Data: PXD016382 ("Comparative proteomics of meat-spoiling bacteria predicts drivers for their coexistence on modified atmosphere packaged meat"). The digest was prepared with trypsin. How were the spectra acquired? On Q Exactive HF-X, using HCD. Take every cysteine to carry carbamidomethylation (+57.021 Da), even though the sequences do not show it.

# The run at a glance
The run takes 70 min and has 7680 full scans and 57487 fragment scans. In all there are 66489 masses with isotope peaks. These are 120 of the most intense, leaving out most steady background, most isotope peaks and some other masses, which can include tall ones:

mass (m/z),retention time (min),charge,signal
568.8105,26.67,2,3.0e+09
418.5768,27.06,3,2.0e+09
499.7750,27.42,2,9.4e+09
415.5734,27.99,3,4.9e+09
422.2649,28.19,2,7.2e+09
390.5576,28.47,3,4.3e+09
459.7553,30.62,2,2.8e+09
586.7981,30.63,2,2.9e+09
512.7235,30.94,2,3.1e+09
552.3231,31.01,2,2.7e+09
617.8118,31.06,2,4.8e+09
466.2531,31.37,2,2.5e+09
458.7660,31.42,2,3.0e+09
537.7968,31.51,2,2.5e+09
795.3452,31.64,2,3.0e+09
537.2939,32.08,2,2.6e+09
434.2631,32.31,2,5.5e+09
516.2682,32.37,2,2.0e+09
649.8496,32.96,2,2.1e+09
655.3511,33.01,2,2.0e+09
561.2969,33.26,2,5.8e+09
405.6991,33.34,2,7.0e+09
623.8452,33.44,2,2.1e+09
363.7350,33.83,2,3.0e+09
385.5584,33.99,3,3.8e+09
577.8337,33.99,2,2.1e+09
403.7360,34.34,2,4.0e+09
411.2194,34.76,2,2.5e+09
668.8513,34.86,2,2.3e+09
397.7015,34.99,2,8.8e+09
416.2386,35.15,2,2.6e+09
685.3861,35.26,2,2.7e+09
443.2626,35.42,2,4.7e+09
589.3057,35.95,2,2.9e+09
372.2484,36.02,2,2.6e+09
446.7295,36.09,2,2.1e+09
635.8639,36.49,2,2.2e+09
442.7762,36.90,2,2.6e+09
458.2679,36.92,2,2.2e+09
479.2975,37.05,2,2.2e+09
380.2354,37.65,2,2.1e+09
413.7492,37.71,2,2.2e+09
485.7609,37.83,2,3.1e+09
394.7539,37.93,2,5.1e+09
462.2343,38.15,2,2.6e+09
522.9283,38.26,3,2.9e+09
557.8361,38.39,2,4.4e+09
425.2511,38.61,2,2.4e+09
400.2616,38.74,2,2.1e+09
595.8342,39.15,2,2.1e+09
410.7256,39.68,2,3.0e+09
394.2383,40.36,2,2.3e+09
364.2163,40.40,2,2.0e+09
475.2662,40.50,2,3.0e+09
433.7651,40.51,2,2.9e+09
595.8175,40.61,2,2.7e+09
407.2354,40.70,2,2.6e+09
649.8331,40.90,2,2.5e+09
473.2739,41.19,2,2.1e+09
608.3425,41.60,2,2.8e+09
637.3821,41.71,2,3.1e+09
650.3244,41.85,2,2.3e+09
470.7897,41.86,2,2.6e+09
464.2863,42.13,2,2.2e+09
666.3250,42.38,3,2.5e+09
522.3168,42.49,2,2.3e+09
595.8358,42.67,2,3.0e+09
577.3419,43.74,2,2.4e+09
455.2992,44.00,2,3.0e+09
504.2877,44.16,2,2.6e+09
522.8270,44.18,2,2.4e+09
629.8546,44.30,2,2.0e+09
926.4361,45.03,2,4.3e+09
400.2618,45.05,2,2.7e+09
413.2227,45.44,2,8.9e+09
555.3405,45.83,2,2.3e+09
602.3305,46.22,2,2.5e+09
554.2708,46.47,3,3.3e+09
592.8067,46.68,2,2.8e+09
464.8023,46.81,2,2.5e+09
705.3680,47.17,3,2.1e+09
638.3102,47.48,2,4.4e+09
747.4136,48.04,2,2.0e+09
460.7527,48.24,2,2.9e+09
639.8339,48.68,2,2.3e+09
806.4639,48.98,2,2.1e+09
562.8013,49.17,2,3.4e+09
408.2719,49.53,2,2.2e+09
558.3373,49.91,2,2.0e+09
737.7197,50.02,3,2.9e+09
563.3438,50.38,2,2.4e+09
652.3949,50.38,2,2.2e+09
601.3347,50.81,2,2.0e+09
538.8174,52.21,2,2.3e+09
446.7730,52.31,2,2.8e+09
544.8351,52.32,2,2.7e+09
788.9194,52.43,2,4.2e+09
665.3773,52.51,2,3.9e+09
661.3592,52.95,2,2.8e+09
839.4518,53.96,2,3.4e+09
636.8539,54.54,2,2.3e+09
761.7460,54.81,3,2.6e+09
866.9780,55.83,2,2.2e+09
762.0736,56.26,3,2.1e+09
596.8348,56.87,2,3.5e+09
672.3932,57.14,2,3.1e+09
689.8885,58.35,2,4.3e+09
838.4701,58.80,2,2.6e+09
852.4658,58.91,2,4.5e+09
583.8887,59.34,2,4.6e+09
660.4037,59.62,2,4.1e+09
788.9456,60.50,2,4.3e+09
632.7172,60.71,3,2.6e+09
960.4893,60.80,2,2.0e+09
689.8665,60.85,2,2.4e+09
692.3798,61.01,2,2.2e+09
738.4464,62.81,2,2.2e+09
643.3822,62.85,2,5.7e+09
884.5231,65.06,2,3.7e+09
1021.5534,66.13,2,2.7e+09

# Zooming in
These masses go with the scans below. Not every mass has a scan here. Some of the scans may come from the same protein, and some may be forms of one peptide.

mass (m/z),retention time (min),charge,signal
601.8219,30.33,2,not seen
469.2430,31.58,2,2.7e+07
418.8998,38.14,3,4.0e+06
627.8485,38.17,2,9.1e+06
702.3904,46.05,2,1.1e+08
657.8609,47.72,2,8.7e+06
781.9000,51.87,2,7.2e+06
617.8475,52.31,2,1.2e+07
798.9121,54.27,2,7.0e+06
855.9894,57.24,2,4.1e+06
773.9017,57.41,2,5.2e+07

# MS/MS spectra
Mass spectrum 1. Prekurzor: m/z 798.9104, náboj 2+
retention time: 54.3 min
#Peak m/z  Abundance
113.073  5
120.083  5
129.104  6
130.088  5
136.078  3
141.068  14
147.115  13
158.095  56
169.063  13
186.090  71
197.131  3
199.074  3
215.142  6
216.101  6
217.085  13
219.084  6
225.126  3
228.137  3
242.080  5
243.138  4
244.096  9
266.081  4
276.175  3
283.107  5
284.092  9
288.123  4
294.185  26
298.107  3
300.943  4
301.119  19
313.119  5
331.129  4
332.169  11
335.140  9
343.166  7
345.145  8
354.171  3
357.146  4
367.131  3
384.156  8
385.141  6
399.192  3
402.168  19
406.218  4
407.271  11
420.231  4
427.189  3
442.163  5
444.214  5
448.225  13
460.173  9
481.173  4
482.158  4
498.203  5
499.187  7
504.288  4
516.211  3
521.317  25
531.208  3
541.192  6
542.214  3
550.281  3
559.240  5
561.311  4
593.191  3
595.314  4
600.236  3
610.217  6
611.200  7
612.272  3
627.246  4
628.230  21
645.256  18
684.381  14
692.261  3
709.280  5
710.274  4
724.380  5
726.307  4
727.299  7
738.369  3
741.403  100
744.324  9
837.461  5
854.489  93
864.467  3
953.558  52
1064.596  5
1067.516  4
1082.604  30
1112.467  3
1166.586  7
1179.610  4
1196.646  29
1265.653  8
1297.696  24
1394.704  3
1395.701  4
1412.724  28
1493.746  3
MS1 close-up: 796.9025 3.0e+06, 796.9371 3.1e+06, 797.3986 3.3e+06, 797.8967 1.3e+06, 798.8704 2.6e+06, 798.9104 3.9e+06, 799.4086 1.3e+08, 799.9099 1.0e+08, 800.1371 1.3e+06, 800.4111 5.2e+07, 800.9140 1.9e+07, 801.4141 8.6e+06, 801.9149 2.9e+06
What it could be:
- M(+15.99)AIVVDDIIDTGYR (prob. 90%)
Protein: Putative ribose-phosphate pyrophosphokinase (prs, A0A2X0S8N4)
Fragment ions: 136.078 -> imm Y | 158.095 -> y1-NH3 | 219.084 -> b2 | 332.169 -> b3 | 724.380 -> y6 | 837.461 -> y7 | 1067.516 -> y9 | 1166.586 -> y10 | 1265.653 -> y11
Apparently also in the isolation window: NADTNEVIGYNLFK/2 at m/z 799.41, with 147.115 -> y1 | 186.090 -> b2 | 294.185 -> y2 | 301.119 -> b3 | 402.168 -> b4 | 407.271 -> y3 | 516.211 -> b5 | 521.317 -> y4 | 645.256 -> b6 | 684.381 -> y5 | 741.403 -> y6 | 744.324 -> b7 | 854.489 -> y7 | 953.558 -> y8 | 1082.604 -> y9 | 1196.646 -> y10 | 1297.696 -> y11 | 1412.724 -> y12

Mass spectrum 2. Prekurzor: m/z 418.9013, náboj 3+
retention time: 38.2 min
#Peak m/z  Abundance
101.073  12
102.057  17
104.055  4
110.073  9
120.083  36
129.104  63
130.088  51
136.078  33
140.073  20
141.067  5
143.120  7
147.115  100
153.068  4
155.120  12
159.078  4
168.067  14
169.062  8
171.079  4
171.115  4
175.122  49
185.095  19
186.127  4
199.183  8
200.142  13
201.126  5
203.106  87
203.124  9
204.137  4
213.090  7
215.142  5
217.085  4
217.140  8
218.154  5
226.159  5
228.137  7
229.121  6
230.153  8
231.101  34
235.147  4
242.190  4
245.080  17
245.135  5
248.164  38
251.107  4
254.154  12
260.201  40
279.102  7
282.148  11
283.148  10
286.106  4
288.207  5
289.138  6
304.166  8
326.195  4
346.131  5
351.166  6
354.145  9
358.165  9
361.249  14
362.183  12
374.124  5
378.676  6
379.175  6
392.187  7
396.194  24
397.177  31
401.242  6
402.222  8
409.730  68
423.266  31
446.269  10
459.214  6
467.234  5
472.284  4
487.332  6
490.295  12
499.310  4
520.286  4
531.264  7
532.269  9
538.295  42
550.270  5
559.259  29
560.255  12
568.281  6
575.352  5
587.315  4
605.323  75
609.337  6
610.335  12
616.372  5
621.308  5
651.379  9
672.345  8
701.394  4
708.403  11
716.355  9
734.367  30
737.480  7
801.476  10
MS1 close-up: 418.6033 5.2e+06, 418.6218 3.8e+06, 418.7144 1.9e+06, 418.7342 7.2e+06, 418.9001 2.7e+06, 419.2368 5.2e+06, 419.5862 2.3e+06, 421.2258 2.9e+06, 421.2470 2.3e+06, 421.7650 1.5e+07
What it could be:
- SEHLTAENIIK (prob. 99%)
Protein: RidA family protein (CNY62_07760, A0A1D2LKI5)
Fragment ions: 102.057 -> imm E | 110.073 -> imm H | 129.104 -> y1-H2O | 130.088 -> y1-NH3 | 147.115 -> y1 | 217.085 -> b2 | 242.190 -> y2-H2O | 260.201 -> y2 | 354.145 -> b3 | 467.234 -> b4 | 487.332 -> y4 | 550.270 -> b5-H2O | 568.281 -> b5 | 616.372 -> y5 | 621.308 -> b6-H2O

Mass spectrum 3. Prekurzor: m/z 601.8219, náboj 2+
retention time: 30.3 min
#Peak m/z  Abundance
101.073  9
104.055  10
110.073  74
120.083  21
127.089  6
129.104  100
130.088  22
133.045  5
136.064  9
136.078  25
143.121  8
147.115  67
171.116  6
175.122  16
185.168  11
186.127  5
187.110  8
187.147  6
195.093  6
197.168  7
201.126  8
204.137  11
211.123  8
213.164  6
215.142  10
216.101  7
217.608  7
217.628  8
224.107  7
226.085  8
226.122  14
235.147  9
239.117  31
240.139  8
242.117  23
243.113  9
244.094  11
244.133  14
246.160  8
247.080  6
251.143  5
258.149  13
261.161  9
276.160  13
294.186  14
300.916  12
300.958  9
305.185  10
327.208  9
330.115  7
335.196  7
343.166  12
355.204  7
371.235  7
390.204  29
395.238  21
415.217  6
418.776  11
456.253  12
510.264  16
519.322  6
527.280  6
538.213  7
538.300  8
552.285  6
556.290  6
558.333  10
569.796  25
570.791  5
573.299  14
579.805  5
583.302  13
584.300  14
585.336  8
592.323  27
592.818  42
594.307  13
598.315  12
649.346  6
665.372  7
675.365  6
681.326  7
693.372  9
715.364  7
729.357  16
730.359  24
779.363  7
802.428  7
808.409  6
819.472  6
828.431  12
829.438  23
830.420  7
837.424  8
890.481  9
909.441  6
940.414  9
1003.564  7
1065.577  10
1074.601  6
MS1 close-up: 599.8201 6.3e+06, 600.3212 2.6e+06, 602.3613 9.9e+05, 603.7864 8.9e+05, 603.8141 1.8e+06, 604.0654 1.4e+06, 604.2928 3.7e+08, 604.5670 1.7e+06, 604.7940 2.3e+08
What it could be:
- HTQQVVN(+0.98)TFK (prob. 99%)
Protein: RidA family protein (CNY62_07760, A0A1D2LKI5)
Fragment ions: 101.073 -> imm Q | 110.073 -> imm H | 120.083 -> imm F | 129.104 -> y1-H2O | 130.088 -> y1-NH3 | 147.115 -> y1 | 211.123 -> a2 | 239.117 -> b2 | 294.186 -> y2 | 327.208 -> QVV internal | 395.238 -> y3 | 510.264 -> y4 | 592.818 -> p-H2O(2+) | 594.307 -> b5 | 675.365 -> b6-H2O | 693.372 -> b6 | 808.409 -> b7 | 1065.577 -> y9

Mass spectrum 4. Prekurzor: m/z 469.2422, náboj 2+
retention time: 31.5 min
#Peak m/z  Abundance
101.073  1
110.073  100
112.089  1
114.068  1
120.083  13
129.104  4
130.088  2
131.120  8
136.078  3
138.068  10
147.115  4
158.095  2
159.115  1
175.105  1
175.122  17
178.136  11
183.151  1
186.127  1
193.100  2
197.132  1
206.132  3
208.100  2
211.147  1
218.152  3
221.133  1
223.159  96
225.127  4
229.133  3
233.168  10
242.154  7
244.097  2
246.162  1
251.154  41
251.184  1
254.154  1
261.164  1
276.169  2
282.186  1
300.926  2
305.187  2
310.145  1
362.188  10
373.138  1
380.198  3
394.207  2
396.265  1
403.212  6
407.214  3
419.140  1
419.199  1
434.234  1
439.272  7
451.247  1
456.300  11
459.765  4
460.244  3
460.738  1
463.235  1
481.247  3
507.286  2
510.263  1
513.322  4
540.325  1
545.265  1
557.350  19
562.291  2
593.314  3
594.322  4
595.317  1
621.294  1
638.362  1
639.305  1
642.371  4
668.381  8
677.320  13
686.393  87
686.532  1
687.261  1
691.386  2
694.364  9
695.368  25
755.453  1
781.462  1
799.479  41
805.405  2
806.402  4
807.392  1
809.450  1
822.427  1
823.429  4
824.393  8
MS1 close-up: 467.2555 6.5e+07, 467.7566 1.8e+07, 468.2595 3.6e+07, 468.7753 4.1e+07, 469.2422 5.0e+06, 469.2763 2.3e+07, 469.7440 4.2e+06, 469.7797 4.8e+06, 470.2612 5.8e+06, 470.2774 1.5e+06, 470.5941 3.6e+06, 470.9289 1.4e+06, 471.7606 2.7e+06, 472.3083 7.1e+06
What it could be:
- LFDQESAK (prob. 90%)
Protein: GTP-binding protein (CNY62_11355, A0A1D2LCW5)
Fragment ions: 101.073 -> imm Q | 120.083 -> imm F | 129.104 -> y1-H2O | 130.088 -> y1-NH3 | 147.115 -> y1 | 218.152 -> y2 | 233.168 -> a2 | 261.164 -> b2 | 305.187 -> y3 | 434.234 -> y4 | 545.265 -> y5-NH3 | 562.291 -> y5 | 677.320 -> y6 | 824.393 -> y7
Apparently also in the isolation window: HIETPLAR/2 at m/z 468.77, with 175.122 -> y1 | 246.162 -> y2 | 251.154 -> b2 | 380.198 -> b3 | 456.300 -> y4 | 481.247 -> b4 | 557.350 -> y5 | 686.393 -> y6 | 691.386 -> b6 | 799.479 -> y7

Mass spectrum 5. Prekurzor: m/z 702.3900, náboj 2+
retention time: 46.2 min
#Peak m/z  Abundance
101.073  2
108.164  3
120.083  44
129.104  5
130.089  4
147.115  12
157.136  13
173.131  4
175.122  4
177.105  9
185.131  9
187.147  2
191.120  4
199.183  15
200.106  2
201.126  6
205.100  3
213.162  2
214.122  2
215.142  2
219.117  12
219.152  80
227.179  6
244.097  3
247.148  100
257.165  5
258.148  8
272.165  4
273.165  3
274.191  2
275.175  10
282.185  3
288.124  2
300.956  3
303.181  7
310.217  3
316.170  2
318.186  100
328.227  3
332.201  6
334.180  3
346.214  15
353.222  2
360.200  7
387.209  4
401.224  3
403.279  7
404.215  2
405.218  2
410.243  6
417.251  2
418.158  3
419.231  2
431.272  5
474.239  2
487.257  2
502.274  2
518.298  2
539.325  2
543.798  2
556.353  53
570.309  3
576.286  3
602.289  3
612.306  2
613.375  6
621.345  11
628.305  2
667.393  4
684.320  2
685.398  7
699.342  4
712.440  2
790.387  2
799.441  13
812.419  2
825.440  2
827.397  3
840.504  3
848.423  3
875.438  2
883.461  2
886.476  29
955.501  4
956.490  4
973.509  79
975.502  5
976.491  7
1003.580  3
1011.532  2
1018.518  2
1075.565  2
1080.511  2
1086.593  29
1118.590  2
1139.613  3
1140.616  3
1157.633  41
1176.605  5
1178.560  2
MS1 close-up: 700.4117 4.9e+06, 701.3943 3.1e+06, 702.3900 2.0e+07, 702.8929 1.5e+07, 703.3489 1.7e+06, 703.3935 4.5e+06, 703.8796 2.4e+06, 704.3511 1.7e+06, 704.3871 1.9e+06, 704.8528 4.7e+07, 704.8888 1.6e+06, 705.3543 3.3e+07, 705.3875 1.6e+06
What it could be:
- VFALSSNEPLAQK (prob. 99%)
Protein: Putative ribose-phosphate pyrophosphokinase (prs, A0A2X0S8N4)
Fragment ions: 101.073 -> imm Q | 120.083 -> imm F | 129.104 -> y1-H2O | 130.089 -> y1-NH3 | 147.115 -> y1 | 157.136 -> AL-CO internal | 173.131 -> LS-CO internal | 185.131 -> AL internal | 191.120 -> FA-CO internal | 200.106 -> AQ internal | 201.126 -> LS internal | 219.117 -> FA internal | 219.152 -> a2 | 244.097 -> NE internal | 247.148 -> b2 | 257.165 -> y2-H2O | 258.148 -> y2-NH3 | 272.165 -> ALS internal | 275.175 -> y2 | 282.185 -> PLA internal | 318.186 -> b3 | 332.201 -> FAL internal | 346.214 -> y3 | 403.279 -> a4 | 410.243 -> PLAQ internal | 431.272 -> b4 | 487.257 -> y9(2+) | 539.325 -> y5-NH3 | 543.798 -> y10(2+) | 556.353 -> y5 | 570.309 -> y11-H2O(2+) | 667.393 -> y6-H2O | 685.398 -> y6 | 799.441 -> y7 | 848.423 -> b8 | 886.476 -> y8 | 955.501 -> y9-H2O | 956.490 -> y9-NH3 | 973.509 -> y9 | 1086.593 -> y10 | 1139.613 -> y11-H2O | 1140.616 -> y11-NH3 | 1157.633 -> y11

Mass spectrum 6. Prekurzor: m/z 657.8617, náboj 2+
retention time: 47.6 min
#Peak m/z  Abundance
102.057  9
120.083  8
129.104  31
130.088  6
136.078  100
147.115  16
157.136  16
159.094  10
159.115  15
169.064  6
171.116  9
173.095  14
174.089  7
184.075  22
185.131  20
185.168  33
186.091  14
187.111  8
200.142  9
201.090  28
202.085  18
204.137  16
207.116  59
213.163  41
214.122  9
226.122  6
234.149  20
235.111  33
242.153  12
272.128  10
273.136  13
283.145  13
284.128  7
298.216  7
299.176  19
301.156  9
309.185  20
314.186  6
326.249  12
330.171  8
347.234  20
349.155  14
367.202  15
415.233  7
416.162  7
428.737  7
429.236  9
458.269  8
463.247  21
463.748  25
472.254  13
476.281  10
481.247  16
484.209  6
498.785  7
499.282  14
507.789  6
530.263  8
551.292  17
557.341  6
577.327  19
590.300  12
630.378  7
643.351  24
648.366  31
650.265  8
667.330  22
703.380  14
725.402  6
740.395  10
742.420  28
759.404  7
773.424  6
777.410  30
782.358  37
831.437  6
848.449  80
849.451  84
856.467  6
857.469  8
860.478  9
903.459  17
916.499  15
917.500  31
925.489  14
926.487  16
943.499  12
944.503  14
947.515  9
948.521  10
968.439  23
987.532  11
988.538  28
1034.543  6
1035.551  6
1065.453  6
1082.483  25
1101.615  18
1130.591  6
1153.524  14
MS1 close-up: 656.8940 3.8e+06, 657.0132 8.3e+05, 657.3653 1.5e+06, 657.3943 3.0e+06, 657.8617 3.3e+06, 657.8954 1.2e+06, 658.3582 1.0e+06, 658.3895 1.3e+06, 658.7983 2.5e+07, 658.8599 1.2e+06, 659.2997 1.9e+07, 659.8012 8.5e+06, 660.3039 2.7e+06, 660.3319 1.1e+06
What it could be:
- LANLYEYSITK (prob. 90%)
Protein: GTP-binding protein (CNY62_11355, A0A1D2LCW5)
Fragment ions: 102.057 -> imm E | 129.104 -> y1-H2O | 130.088 -> y1-NH3 | 136.078 -> imm Y | 147.115 -> y1 | 157.136 -> a2 | 185.131 -> b2 | 299.176 -> b3 | 740.395 -> y6 | 903.459 -> y7 | 1130.591 -> y9
Apparently also in the isolation window: YANWDWNYGK/2 at m/z 658.80, with 204.137 -> y2 | 235.111 -> b2 | 349.155 -> b3 | 367.202 -> y3 | 481.247 -> y4 | 650.265 -> b5 | 667.330 -> y5 | 782.358 -> y6 | 968.439 -> y7 | 1082.483 -> y8 | 1153.524 -> y9

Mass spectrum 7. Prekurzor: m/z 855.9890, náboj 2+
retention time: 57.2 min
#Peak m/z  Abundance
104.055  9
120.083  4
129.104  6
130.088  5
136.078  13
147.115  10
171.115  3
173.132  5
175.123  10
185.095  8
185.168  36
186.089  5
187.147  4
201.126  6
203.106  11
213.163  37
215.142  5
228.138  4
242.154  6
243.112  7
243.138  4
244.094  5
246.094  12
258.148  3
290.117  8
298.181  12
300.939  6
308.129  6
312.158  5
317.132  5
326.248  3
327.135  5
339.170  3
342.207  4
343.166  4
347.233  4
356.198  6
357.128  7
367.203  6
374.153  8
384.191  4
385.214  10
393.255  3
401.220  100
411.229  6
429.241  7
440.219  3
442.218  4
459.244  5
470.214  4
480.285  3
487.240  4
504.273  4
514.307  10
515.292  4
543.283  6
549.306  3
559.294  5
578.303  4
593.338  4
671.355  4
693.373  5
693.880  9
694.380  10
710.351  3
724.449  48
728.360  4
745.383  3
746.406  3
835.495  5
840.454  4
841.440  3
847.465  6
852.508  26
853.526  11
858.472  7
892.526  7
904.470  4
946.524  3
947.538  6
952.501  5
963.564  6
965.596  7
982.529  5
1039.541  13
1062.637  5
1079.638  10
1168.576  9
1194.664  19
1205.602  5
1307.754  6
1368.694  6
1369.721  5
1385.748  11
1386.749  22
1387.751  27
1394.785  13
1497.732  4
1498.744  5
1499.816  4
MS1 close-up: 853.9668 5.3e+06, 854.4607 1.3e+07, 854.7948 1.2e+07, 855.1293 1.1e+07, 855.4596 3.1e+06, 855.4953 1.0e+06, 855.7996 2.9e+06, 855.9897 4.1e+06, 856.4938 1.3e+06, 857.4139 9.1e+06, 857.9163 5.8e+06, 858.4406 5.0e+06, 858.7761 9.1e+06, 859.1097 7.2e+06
What it could be:
- TTISLDNIQPLIPER selected as M+1 (prob. 99%)
Protein: ADP-dependent (S)-NAD(P)H-hydrate dehydratase (nnrD, A0A1D2K4H4)
Fragment ions: 175.123 -> y1 | 185.095 -> b2-H2O | 203.106 -> b2 | 298.181 -> b3-H2O | 343.166 -> LDN internal | 356.198 -> NIQ internal | 384.191 -> y3-NH3 | 385.214 -> b4-H2O | 401.220 -> y3 | 429.241 -> ISLD internal | 514.307 -> y4 | 724.449 -> y6 | 728.360 -> b7-NH3 | 745.383 -> b7 | 840.454 -> b8-H2O | 841.440 -> b8-NH3 | 852.508 -> y7 | 858.472 -> b8 | 965.596 -> y8 | 1079.638 -> y9 | 1194.664 -> y10 | 1307.754 -> y11 | 1394.785 -> y12

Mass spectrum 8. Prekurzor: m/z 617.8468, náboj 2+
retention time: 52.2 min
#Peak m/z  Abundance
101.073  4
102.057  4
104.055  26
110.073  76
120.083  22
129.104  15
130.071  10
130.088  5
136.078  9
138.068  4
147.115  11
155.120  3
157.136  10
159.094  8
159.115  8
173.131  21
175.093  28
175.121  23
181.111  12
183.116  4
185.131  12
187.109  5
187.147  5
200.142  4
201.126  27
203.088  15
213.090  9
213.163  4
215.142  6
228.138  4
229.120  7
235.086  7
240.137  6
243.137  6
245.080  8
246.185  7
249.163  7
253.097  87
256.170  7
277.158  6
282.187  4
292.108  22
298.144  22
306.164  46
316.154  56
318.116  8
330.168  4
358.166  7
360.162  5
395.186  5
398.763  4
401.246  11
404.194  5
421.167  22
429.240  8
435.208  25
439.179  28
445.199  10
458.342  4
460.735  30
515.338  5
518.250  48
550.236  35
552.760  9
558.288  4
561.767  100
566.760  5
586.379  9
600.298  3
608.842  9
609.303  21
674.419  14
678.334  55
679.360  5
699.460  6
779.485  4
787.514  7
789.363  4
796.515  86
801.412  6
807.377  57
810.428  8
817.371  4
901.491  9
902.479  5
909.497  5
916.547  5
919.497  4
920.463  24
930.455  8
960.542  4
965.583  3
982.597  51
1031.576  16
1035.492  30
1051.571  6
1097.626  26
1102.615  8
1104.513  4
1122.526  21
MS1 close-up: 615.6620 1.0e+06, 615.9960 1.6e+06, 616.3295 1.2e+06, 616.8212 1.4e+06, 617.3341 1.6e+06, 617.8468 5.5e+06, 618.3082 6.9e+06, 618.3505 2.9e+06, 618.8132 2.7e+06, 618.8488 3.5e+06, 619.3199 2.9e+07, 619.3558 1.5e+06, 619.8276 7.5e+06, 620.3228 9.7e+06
What it could be:
- HDWPIAILNR (prob. 99%)
Protein: Putative ribose-phosphate pyrophosphokinase (prs, A0A2X0S8N4)
Fragment ions: 110.073 -> imm H | 159.094 -> imm W | 175.121 -> y1 | 235.086 -> b2-H2O | 253.097 -> b2 | 282.187 -> PIA internal | 316.154 -> b5-H2O(2+) | 398.763 -> y7(2+) | 421.167 -> b3-H2O | 439.179 -> b3 | 515.338 -> y4 | 586.379 -> y5 | 608.842 -> p-H2O(2+) | 699.460 -> y6 | 779.485 -> y7-NH3 | 796.515 -> y7 | 982.597 -> y8 | 1097.626 -> y9
Apparently also in the isolation window: MADELSELVVK/2 at m/z 617.33, with 147.115 -> y1 | 203.088 -> b2 | 246.185 -> y2 | 318.116 -> b3 | 458.342 -> y4 | 674.419 -> y6 | 916.547 -> y8 | 1031.576 -> y9 | 1102.615 -> y10

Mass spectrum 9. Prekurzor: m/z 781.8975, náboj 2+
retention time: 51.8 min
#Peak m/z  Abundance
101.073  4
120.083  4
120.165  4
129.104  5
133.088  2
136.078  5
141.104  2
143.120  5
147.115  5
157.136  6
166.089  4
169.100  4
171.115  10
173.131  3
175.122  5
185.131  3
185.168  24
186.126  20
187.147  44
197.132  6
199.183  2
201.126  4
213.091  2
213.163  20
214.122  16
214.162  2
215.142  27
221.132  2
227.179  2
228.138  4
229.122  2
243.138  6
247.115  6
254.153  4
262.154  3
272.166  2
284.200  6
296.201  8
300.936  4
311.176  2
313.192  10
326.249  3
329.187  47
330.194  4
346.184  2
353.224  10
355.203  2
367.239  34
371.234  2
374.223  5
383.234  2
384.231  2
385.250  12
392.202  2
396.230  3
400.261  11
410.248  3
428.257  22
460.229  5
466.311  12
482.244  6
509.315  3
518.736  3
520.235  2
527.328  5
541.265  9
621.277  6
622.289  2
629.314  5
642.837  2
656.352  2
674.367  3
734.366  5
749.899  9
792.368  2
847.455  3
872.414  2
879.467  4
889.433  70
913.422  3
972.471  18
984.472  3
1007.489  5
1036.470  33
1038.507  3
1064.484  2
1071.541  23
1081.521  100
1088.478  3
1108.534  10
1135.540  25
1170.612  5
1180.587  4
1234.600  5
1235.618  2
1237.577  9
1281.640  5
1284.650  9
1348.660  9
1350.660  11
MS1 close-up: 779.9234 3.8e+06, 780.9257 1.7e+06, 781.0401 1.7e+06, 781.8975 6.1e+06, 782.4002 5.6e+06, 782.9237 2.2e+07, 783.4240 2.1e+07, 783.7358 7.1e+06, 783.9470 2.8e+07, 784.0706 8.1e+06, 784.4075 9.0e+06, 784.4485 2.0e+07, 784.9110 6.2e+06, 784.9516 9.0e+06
What it could be:
- TINVVM(+15.99)PYFGYSR (prob. 99%)
Protein: Putative ribose-phosphate pyrophosphokinase (prs, A0A2X0S8N4)
Fragment ions: 120.083 -> imm F | 136.078 -> imm Y | 175.122 -> y1 | 186.126 -> NV-CO internal | 187.147 -> a2 | 197.132 -> b2-H2O | 214.122 -> NV internal | 215.142 -> b2 | 228.138 -> IN internal | 247.115 -> VM(+15.99) internal | 262.154 -> y2 | 311.176 -> b3-H2O | 313.192 -> NVV internal | 329.187 -> b3 | 346.184 -> VVM(+15.99) internal | 400.261 -> a4 | 410.248 -> b4-H2O | 428.257 -> b4 | 460.229 -> NVVM(+15.99) internal | 482.244 -> y4 | 509.315 -> b5-H2O | 518.736 -> y8(2+) | 527.328 -> b5 | 629.314 -> y5 | 656.352 -> b6-H2O | 674.367 -> b6 | 749.899 -> p-CH4SO(2+) | 872.414 -> y7-NH3 | 889.433 -> y7 | 972.471 -> y8-CH4SO | 1036.470 -> y8 | 1071.541 -> y9-CH4SO | 1135.540 -> y9 | 1170.612 -> y10-CH4SO | 1234.600 -> y10 | 1284.650 -> y11-CH4SO | 1348.660 -> y11

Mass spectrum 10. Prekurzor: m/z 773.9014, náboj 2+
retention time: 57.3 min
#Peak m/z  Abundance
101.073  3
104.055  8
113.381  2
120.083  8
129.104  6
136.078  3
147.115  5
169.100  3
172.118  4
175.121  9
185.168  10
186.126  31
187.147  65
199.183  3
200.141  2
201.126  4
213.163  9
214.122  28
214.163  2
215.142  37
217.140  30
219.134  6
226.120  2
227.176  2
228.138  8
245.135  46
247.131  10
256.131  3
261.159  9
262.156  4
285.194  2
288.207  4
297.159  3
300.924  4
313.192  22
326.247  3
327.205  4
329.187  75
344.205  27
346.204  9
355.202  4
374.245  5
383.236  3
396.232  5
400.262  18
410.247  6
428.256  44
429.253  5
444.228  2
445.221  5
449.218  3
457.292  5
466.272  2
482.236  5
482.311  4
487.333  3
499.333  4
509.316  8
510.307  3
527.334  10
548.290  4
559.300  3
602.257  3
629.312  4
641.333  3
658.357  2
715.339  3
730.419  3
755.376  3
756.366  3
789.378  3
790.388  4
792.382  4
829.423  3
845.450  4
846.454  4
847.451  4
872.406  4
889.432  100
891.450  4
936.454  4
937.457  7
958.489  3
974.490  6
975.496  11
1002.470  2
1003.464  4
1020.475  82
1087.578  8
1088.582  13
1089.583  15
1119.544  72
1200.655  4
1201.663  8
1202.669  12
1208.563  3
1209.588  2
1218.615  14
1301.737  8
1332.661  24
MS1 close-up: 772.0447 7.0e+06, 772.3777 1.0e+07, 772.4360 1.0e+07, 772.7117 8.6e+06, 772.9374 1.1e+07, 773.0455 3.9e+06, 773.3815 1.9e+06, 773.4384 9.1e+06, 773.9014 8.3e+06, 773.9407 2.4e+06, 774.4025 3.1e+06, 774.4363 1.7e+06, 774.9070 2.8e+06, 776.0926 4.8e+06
Compared with scan 9, this peptide measures about 15.99 Da lighter. The peaks in common include that scan's b2, b3, b4, y1, y2, y5 and y7. Moved by the same mass: scan 9's y8 to 1020.475, y9 to 1119.544, y10 to 1218.615, y11 to 1332.661.
What it could be:
- TINVVMPYFGYSR (prob. 99%)
Protein: Putative ribose-phosphate pyrophosphokinase (prs, A0A2X0S8N4)
Fragment ions: 104.055 -> imm M | 120.083 -> imm F | 136.078 -> imm Y | 175.121 -> y1 | 186.126 -> NV-CO internal | 187.147 -> a2 | 200.141 -> IN-CO internal | 214.122 -> NV internal | 215.142 -> b2 | 228.138 -> IN internal | 262.156 -> y2 | 313.192 -> NVV internal | 327.205 -> INV internal | 329.187 -> b3 | 400.262 -> a4 | 410.247 -> b4-H2O | 428.256 -> b4 | 445.221 -> y7(2+) | 509.316 -> b5-H2O | 629.312 -> y5 | 792.382 -> y6 | 872.406 -> y7-NH3 | 889.432 -> y7 | 1002.470 -> y8-H2O | 1020.475 -> y8 | 1119.544 -> y9 | 1218.615 -> y10 | 1332.661 -> y11

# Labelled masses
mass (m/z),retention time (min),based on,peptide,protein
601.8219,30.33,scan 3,HTQQVVN(+0.98)TFK,RidA family protein (A0A1D2LKI5)
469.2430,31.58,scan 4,LFDQESAK,GTP-binding protein (A0A1D2LCW5)
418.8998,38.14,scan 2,SEHLTAENIIK,RidA family protein (A0A1D2LKI5)
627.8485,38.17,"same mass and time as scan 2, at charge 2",SEHLTAENIIK,RidA family protein (A0A1D2LKI5)
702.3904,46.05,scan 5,VFALSSNEPLAQK,prs
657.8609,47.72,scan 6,LANLYEYSITK,GTP-binding protein (A0A1D2LCW5)
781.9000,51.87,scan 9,TINVVM(+15.99)PYFGYSR,prs
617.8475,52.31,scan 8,HDWPIAILNR,prs
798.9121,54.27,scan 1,M(+15.99)AIVVDDIIDTGYR,prs
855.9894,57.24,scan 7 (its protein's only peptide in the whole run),TTISLDNIQPLIPER selected as M+1,nnrD (rests on one peptide)
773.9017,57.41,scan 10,TINVVMPYFGYSR,prs

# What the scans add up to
- Scans 1, 5, 8, 9 and 10: 4 peptides of Putative ribose-phosphate pyrophosphokinase (prs, A0A2X0S8N4). These scans cover residues 11-23, 89-101, 189-198 and 218-231 of its 312 residues.
- Scans 2 and 3: 2 peptides of RidA family protein (CNY62_07760, A0A1D2LKI5). These scans cover residues 50-59 and 67-77 of its 130 residues.
- Scans 4 and 6: 2 peptides of GTP-binding protein (CNY62_11355, A0A1D2LCW5). These scans cover residues 12-19 and 242-252 of its 337 residues.